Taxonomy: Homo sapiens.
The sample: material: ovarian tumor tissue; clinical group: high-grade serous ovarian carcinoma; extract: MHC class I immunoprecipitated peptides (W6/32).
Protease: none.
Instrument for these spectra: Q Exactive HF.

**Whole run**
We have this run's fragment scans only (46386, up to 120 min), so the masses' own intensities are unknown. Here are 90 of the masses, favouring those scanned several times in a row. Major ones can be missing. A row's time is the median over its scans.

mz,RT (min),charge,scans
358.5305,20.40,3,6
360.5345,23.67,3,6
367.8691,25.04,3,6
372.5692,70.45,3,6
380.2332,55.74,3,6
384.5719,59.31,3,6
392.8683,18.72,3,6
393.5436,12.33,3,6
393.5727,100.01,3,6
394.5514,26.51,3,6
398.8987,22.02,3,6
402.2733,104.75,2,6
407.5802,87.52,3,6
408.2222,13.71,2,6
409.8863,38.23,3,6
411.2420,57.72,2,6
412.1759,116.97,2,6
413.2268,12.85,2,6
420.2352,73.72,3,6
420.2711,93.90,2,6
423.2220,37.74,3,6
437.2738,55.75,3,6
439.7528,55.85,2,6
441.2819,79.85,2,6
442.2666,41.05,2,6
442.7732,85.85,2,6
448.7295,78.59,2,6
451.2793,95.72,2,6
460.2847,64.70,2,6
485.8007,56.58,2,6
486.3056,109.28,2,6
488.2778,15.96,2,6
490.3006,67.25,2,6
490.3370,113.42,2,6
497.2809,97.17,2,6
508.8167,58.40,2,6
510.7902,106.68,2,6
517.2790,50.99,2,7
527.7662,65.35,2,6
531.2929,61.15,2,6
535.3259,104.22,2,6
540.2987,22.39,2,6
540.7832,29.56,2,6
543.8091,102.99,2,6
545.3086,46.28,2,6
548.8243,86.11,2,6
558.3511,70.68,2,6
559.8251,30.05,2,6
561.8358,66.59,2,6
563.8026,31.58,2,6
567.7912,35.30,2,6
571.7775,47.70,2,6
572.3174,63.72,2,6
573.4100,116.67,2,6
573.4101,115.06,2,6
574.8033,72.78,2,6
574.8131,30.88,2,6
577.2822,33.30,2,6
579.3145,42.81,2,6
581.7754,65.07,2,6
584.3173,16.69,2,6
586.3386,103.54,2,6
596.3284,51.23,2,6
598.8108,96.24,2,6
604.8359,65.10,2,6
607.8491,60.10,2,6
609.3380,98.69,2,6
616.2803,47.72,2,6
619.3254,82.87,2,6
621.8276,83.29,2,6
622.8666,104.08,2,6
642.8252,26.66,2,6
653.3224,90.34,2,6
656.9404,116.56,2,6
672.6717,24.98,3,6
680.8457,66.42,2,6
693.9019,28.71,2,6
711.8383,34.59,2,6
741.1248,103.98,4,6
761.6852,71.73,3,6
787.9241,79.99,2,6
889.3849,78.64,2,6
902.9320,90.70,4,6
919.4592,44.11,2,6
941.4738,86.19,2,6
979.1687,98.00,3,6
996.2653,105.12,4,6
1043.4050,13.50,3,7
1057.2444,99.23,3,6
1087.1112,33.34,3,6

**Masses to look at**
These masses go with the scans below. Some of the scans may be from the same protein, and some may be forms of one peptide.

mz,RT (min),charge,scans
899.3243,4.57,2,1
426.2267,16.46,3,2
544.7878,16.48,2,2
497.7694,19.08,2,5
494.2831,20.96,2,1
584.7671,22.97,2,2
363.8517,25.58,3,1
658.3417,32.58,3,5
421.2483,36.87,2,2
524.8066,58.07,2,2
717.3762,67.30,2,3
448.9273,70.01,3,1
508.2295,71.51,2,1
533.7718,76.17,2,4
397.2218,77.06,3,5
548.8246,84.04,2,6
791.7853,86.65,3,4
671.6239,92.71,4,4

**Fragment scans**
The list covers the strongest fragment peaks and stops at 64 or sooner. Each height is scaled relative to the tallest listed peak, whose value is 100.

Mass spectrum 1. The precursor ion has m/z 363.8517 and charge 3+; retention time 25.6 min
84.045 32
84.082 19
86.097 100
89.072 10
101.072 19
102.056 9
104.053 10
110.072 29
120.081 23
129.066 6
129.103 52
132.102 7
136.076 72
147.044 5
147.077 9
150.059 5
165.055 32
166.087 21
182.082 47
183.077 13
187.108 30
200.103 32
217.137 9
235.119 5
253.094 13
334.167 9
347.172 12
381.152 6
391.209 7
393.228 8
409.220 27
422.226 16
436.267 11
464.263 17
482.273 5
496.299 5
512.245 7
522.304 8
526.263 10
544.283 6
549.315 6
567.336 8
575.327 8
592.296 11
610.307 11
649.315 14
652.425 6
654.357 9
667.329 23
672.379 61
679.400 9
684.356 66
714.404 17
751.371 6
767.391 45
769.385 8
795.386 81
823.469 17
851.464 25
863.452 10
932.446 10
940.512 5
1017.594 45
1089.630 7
Candidate sequences: {"RQHSTGQLY": "secure"}
Identified fragments: 86.097 L/I immonium, 795.386 b7, 136.076 Y immonium, 182.082 y1, 767.391 a7, 84.045 Q-NH3 immonium, 110.072 H immonium, 667.329 b6, 101.072 Q immonium, 422.226 b3, 649.315 b6-H2O, 592.296 b5-H2O, 610.307 b5, 334.167 b6²⁺

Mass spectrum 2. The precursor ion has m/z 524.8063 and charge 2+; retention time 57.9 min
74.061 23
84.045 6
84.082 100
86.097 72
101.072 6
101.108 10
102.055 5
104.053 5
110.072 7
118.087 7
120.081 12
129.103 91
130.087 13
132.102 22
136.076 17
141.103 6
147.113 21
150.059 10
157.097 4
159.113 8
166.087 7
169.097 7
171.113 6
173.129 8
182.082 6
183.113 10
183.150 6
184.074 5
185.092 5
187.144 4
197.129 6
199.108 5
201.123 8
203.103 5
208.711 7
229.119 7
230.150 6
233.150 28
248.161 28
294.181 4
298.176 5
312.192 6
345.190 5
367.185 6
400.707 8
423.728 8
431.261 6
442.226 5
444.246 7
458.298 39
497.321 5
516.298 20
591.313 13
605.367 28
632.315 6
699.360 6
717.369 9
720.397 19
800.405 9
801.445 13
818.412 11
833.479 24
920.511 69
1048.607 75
Candidate sequences: {"KSIDFPLTK": "secure"}
Identified fragments: 84.082 K-NH3 immonium, 129.103 y1-H2O, 1048.607 parent, 86.097 L/I immonium, 920.511 y8, 458.298 y4, 605.367 y5, 248.161 y2, 833.479 y7, 74.061 T immonium, 147.113 y1, 516.298 parent-NH3²⁺, 720.397 y6, 591.313 b5, 801.445 b7, 130.087 y1-NH3, 120.081 F immonium, 101.108 a1, 183.113 int. SI-H2O, 173.129 int. SI-CO, 201.123 int. SI, 229.119 int. ID, 444.246 b4, 230.150 y2-H2O, 312.192 b3-NH3, 199.108 b2-NH3, 294.181 y5-H2O²⁺

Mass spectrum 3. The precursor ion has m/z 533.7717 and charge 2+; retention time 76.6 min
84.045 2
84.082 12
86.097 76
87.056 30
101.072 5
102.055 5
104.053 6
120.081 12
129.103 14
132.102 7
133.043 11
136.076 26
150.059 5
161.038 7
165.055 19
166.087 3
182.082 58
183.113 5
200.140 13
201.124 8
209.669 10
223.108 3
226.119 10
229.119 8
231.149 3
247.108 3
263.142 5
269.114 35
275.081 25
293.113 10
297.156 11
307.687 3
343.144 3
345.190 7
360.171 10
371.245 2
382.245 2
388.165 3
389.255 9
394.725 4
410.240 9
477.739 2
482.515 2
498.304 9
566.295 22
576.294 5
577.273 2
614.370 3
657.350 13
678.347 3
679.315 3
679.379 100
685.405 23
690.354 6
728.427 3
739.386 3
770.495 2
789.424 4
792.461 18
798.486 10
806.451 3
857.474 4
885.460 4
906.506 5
Candidate sequences: {"GCNILRVEY": "secure"}
Identified fragments: 679.379 y5, 86.097 L/I immonium, 182.082 y1, 87.056 N immonium, 136.076 Y immonium, 275.081 b3, 566.295 y4, 792.461 y6, 657.350 b6, 133.043 a2, 293.113 y2-H2O, 360.171 a4, 498.304 int. LRVE, 201.124 int. VE-CO, 229.119 int. VE, 161.038 b2, 102.055 E immonium, 906.506 y7, 885.460 b8, 739.386 b7-NH3, 388.165 b4, 84.045 E-H2O immonium

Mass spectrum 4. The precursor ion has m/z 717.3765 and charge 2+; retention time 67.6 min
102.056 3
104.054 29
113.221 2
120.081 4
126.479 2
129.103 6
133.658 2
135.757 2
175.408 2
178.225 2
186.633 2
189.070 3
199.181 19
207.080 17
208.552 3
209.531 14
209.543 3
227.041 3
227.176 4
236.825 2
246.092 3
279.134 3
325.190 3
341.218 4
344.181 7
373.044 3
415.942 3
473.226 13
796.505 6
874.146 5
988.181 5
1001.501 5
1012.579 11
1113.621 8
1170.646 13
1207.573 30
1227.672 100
Candidate sequences: {"LINVRLSSETGGMG": "secure"}
Identified fragments: 1227.672 b12, 1207.573 y12, 104.054 M immonium, 199.181 a2, 207.080 y2, 1170.646 b11, 1012.579 b9, 1113.621 b10, 796.505 b7, 227.176 b2, 341.218 b3, 102.056 E immonium, 189.070 y2-H2O, 246.092 y3-H2O

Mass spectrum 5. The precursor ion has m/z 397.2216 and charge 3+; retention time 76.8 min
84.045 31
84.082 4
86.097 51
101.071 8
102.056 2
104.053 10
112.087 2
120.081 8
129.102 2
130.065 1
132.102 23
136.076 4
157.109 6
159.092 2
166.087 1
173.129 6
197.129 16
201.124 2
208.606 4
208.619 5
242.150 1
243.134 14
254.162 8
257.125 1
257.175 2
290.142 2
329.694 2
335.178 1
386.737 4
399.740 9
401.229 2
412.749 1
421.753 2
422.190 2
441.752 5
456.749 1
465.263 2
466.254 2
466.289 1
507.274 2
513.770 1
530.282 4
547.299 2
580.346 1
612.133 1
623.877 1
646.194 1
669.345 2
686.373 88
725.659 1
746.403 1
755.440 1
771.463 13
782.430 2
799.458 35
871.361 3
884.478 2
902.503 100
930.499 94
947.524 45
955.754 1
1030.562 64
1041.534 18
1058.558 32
Candidate sequences: {"RPFERIMQL": "secure"}
Identified fragments: 902.503 a7, 930.499 b7, 686.373 b5, 1030.562 a8, 86.097 L/I immonium, 799.458 b6, 1058.558 b8, 84.045 E-H2O immonium, 132.102 y1, 1041.534 b8-NH3, 243.134 y2-NH3, 771.463 a6, 104.053 M immonium, 120.081 F immonium, 254.162 b2, 101.071 Q immonium, 782.430 b6-NH3, 102.056 E immonium, 669.345 b5-NH3, 112.087 R-NH3 immonium, 401.229 b3, 335.178 b5-NH3²⁺, 257.125 b4-NH3²⁺, 456.749 b7-H2O²⁺, 242.150 y2-H2O

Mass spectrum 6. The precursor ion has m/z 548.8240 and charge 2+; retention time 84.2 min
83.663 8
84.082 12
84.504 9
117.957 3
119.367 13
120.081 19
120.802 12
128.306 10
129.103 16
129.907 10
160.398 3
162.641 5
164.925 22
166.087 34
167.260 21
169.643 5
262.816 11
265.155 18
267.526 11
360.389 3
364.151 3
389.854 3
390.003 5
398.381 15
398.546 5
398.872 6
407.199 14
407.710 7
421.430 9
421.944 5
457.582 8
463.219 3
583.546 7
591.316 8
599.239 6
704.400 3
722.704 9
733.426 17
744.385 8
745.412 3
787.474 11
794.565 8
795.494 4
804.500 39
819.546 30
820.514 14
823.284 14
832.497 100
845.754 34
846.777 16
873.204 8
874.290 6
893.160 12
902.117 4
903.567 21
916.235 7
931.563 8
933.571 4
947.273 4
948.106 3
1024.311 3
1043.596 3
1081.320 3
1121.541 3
Candidate sequences: {"KIKSFEVVF": "probable"}
Identified fragments: 832.497 b7, 804.500 a7, 166.087 y1, 903.567 a8, 120.081 F immonium, 265.155 y2, 733.426 b6, 84.082 K-NH3 immonium, 931.563 b8, 364.151 int. SFE, 463.219 int. SFEV

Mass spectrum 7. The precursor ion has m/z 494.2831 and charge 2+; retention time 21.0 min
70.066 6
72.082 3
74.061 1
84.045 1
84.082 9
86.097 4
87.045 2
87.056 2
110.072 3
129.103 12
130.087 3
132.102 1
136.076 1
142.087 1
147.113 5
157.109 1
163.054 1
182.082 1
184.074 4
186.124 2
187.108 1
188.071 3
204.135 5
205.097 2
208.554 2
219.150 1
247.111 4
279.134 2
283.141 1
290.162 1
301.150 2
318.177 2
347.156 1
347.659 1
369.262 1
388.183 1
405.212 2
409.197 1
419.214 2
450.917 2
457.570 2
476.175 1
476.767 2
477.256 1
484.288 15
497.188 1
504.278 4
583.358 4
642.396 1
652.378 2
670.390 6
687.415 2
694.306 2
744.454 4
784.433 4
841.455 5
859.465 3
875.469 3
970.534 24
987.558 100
Candidate sequences: {"RVIDVSNGK": "secure"}
Identified fragments: 987.558 parent, 484.288 b4, 129.103 y1-H2O, 84.082 K-NH3 immonium, 670.390 b6, 204.135 y2, 841.455 b8, 147.113 y1, 583.358 b5, 86.097 L/I immonium, 784.433 b7, 504.278 y5, 130.087 y1-NH3, 72.082 V immonium, 652.378 b6-H2O, 405.212 y4, 318.177 y3, 87.056 N immonium, 301.150 y3-NH3, 186.124 y2-H2O, 369.262 b3, 388.183 y4-NH3, 642.396 a6, 187.108 y2-NH3

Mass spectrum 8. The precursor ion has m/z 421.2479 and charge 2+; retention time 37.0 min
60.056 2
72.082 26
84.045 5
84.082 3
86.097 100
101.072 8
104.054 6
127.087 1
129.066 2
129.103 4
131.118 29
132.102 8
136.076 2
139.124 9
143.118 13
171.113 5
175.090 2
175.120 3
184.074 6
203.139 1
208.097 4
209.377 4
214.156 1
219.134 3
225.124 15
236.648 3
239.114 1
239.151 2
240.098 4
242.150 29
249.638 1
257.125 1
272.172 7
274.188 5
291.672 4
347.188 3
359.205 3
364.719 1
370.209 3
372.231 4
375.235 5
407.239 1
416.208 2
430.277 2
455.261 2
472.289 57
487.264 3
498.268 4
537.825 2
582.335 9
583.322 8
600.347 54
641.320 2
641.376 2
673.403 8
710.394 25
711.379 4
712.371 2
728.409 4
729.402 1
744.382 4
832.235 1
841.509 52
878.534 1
Candidate sequences: {"LQQPRSL": "probable"}
Identified fragments: 86.097 L/I immonium, 472.289 y4, 600.347 y5, 242.150 b2, 710.394 b6, 225.124 b2-NH3, 582.335 y5-H2O, 101.072 Q immonium, 583.322 y5-NH3, 132.102 y1, 84.045 Q-NH3 immonium, 375.235 y3, 711.379 y6-NH3, 291.672 y5-H2O²⁺, 728.409 y6, 236.648 y4²⁺, 347.188 b6-NH3²⁺, 219.134 y2, 370.209 b3, 455.261 y4-NH3, 257.125 int. QQ, 214.156 a2

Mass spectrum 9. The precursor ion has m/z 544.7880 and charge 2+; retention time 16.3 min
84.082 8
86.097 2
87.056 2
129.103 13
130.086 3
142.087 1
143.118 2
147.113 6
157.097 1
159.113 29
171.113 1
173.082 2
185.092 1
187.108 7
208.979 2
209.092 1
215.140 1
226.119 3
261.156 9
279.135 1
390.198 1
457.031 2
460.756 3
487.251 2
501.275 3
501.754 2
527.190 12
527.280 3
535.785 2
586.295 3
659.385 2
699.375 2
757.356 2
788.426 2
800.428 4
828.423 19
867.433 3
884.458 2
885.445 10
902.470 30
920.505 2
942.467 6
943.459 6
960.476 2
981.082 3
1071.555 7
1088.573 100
Candidate sequences: {"SVNERIENK": "secure"}
Identified fragments: 1088.573 parent, 902.470 y7, 159.113 a2, 828.423 b7, 129.103 y1-H2O, 885.445 y7-NH3, 261.156 y2, 84.082 K-NH3 immonium, 187.108 b2, 942.467 b8, 147.113 y1, 800.428 a7, 586.295 b5, 130.086 y1-NH3, 501.275 y8²⁺, 87.056 N immonium, 788.426 y6, 86.097 L/I immonium, 659.385 y5, 884.458 y7-H2O, 535.785 parent-H2O²⁺, 699.375 b6, 390.198 y3

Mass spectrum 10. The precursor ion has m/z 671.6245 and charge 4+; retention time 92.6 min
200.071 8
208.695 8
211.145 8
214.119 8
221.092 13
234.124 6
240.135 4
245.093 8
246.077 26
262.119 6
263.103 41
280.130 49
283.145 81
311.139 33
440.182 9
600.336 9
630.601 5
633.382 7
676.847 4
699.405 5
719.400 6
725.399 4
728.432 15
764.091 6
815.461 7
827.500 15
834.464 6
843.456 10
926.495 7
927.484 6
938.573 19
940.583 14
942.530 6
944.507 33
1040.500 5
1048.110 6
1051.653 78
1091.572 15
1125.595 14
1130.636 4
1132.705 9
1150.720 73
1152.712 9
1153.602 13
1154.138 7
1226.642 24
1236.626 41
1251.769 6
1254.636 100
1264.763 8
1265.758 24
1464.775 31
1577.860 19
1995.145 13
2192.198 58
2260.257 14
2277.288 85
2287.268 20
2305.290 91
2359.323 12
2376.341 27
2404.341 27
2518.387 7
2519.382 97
Candidate sequences: {"YFEKSKEQLTPLIKKAGTELVNF": "secure"}
Identified fragments: 1254.636 b10, 2305.290 b20, 2277.288 a20, 283.145 a2, 2192.198 b19, 280.130 y2, 263.103 y2-NH3, 1236.626 b10-H2O, 311.139 b2, 1464.775 b12, 2404.341 b21, 1226.642 a10, 2287.268 b20-H2O, 1577.860 b13, 440.182 b3, 214.119 int. VN, 211.145 int. PL, 2518.387 b22, 942.530 y17-NH3²⁺, 262.119 y2-H2O, 1040.500 b8

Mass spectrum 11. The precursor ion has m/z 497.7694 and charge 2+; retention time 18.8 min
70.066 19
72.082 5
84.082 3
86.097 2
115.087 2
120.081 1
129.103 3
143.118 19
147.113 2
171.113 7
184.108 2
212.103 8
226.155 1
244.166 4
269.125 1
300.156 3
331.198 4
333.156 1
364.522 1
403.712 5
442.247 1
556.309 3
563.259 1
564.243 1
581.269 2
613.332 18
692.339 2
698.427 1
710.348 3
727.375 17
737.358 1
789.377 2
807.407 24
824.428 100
Candidate sequences: {"AVPNGPQSPK": "secure"}
Identified fragments: 824.428 y8, 807.407 y8-NH3, 143.118 a2, 70.066 P immonium, 613.332 y6, 727.375 y7, 212.103 int. PN, 171.113 b2, 403.712 y8-H2O²⁺, 72.082 V immonium, 331.198 y3, 244.166 y2, 556.309 y5, 84.082 K-NH3 immonium, 129.103 y1-H2O, 710.348 y7-NH3, 147.113 y1, 184.108 int. PN-CO, 581.269 int. PNGPQS, 269.125 int. PNG, 226.155 y2-H2O

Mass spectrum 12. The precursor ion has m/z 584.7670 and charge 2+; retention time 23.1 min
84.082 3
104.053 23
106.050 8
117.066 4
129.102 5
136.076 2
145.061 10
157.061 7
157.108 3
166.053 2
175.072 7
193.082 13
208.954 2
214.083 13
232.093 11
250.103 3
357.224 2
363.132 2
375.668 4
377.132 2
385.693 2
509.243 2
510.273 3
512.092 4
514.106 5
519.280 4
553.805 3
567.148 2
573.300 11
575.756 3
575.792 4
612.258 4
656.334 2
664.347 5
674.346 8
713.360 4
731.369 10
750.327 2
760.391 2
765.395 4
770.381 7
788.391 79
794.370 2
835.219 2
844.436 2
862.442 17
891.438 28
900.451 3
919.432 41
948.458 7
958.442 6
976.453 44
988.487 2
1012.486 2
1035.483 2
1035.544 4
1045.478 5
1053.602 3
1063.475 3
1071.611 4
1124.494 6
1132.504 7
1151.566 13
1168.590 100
Candidate sequences: {"RLSSETGGMGSS": "secure"}
Identified fragments: 788.391 b8, 976.453 b10, 919.432 b9, 891.438 a9, 104.053 M immonium, 193.082 y2, 232.093 y3-H2O, 573.300 b5, 731.369 b7, 145.061 int. GS, 106.050 y1, 674.346 b6, 948.458 a10, 770.381 b8-H2O, 175.072 y2-H2O, 958.442 b10-H2O, 1045.478 b11-H2O, 713.360 b7-H2O, 117.066 int. GS-CO, 575.756 parent-H2O²⁺, 250.103 y3, 760.391 a8, 385.693 b8-H2O²⁺, 357.224 b3, 363.132 y4-H2O, 656.334 b6-H2O

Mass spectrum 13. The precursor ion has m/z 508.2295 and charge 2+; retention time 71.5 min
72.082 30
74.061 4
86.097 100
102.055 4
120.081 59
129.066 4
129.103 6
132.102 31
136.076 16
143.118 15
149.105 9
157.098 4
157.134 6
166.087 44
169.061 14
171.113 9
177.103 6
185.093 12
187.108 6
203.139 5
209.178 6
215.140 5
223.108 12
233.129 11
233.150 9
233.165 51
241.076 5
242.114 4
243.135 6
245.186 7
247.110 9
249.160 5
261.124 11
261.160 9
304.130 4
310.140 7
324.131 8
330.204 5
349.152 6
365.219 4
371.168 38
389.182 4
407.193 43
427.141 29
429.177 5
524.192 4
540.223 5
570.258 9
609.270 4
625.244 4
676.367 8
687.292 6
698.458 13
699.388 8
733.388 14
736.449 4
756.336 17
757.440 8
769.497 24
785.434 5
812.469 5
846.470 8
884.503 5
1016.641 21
Candidate sequences: {"GQYPYPSGF": "secure"}
Identified fragments: 120.081 F immonium, 166.087 y1, 407.193 y4, 136.076 Y immonium, 169.061 b2-NH3, 223.108 y2, 570.258 y5, 310.140 y3, 349.152 b3, 429.177 b4-NH3, 609.270 b5, 389.182 y4-H2O, 242.114 int. PSG
Further peaks fit a co-eluting peptide: AVIGPDVFAK, 2+, precursor 508.79. Ions: 171.113 b2, 365.219 y3, 676.367 y6, 733.388 y7, 846.470 y8

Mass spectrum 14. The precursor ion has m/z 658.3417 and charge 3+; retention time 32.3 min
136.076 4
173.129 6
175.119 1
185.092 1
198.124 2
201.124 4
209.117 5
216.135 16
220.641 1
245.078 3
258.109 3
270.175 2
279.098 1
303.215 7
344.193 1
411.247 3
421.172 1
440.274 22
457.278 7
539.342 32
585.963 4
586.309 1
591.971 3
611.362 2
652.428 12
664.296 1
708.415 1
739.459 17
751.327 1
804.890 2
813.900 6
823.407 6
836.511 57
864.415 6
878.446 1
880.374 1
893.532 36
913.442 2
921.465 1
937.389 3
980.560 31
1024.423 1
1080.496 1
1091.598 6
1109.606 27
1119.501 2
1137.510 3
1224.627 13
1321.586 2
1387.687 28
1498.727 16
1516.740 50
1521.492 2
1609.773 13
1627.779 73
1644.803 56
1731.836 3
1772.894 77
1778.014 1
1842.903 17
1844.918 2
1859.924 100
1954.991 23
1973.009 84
Candidate sequences: no peptide assigned

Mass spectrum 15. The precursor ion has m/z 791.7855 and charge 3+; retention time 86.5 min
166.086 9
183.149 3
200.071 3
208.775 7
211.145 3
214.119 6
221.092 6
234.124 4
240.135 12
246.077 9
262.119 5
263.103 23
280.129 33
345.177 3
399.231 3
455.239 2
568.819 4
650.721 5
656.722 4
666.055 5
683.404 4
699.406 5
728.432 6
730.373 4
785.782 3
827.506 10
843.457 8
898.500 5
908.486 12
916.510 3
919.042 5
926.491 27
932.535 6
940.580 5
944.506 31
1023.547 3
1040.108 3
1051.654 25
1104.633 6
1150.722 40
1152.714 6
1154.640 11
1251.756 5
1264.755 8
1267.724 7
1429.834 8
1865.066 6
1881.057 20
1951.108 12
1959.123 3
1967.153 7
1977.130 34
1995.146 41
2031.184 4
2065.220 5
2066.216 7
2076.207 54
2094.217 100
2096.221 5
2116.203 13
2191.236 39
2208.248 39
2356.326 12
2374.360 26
Relative to scan 10, this peptide measures about 310.13 Da lighter. The peaks in common include scan 10's y2. Moved by the same mass: scan 10's b8 to 730.373 (b6 here), b10 to 944.506 (b8 here), b12 to 1154.640 (b10 here), b13 to 1267.724 (b11 here), b20 to 1995.146 (b18 here).
Candidate sequences: {"EKSKEQLTPLIKKAGTELVNF": "secure"}
Identified fragments: 2094.217 b19, 2076.207 b19-H2O, 1995.146 b18, 2191.236 b20-NH3, 2208.248 b20, 1977.130 b18-H2O, 280.129 y2, 944.506 b8, 926.491 b8-H2O, 263.103 y2-NH3, 2116.203 y19, 240.135 b2-H2O, 1154.640 b10, 166.086 y1, 1429.834 y13, 843.457 b7, 1267.724 b11, 2066.216 a19, 1967.153 a18, 932.535 b17-H2O²⁺, 214.119 int. VN, 1104.633 b20²⁺, 262.119 y2-H2O, 568.819 b10-H2O²⁺, 730.373 b6, 345.177 b3, 1023.547 b9-H2O, 183.149 int. PL-CO, 211.145 int. PL, 916.510 a8, 785.782 parent-H2O³⁺

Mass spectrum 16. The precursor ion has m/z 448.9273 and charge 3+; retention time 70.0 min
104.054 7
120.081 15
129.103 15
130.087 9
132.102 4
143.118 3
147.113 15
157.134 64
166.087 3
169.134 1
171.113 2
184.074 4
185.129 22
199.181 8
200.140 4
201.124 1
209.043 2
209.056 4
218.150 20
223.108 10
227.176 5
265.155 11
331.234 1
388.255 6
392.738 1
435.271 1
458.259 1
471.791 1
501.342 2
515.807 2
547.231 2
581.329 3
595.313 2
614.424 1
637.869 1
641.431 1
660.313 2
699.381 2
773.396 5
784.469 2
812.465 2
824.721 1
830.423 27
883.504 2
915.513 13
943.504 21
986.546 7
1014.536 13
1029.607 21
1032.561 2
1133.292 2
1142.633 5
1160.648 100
Candidate sequences: {"AIMSGRDLIGIAK": "secure"}
Identified fragments: 1160.648 y11, 157.134 a2, 185.129 b2, 1029.607 y10, 218.150 y2, 129.103 y1-H2O, 147.113 y1, 1014.536 b10, 130.087 y1-NH3, 199.181 int. LI-CO, 986.546 a10, 104.054 M immonium, 388.255 y4, 227.176 int. LI, 1142.633 y11-H2O, 200.140 y2-H2O, 143.118 int. IG-CO, 171.113 int. IG, 501.342 y5, 201.124 y2-NH3, 471.791 y9²⁺, 614.424 y6, 331.234 y3

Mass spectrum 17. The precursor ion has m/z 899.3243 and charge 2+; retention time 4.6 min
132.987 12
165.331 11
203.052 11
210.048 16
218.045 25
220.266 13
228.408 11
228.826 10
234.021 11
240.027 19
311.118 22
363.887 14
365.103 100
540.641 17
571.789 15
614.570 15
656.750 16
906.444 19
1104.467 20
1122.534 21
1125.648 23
Candidate sequences: unknown

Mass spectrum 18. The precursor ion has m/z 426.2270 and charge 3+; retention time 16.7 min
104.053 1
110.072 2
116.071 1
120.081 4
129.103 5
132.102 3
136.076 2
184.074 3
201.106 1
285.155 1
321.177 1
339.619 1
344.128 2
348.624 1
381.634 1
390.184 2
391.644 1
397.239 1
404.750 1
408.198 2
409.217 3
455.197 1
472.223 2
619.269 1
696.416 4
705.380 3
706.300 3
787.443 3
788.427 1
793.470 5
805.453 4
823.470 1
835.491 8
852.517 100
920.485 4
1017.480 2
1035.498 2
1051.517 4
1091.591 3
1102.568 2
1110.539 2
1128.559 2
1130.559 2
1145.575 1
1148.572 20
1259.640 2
Candidate sequences: {"KPMDQKRSSSL": "secure"}
Identified fragments: 1148.572 y10, 1051.517 y9, 920.485 y8, 805.453 y7, 787.443 y7-H2O, 132.102 y1, 1130.559 y10-H2O, 344.128 int. PMD, 472.223 b4, 788.427 y7-NH3, 455.197 b4-NH3, 104.053 M immonium, 1145.575 b10

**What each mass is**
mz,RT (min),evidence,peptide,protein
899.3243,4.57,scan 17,unknown,-
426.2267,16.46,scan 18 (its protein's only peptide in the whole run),KPMDQKRSSSL,ZC3H13 (rests on one peptide)
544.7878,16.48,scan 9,SVNERIENK,PCCB
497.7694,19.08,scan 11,AVPNGPQSPK,FNBP1
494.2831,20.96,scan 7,RVIDVSNGK,CRYZL1
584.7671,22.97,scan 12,RLSSETGGMGSS,PCBP2
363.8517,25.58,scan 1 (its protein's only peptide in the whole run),RQHSTGQLY,DOK5 (rests on one peptide)
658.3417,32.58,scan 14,unknown,-
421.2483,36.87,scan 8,LQQPRSL,-
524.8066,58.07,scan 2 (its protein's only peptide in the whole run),KSIDFPLTK,ZMPSTE24 (rests on one peptide)
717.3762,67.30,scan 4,LINVRLSSETGGMG,PCBP2
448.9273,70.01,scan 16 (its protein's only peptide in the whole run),AIMSGRDLIGIAK,DDX46 (rests on one peptide)
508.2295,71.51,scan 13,GQYPYPSGF,ANXA7
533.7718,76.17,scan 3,GCNILRVEY,TXNIP
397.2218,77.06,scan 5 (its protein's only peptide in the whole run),RPFERIMQL,ARFGEF3 (rests on one peptide)
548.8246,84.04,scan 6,KIKSFEVVF,TXNIP
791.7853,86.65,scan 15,EKSKEQLTPLIKKAGTELVNF,APOA2
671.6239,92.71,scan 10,YFEKSKEQLTPLIKKAGTELVNF,APOA2

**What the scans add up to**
- Scans 3 and 6: 2 peptides of Thioredoxin-interacting protein (TXNIP, Q9H3M7). These scans cover residues 6-14 and 266-274 of its 391 residues.
- Scans 4 and 12: 2 peptides of Poly(rC)-binding protein 2 (PCBP2, Q15366). These scans cover residues 350-365 of its 365 residues.
- Scans 10 and 15: 2 peptides of Apolipoprotein A-II (APOA2, P02652). These scans cover residues 64-86 of its 100 residues.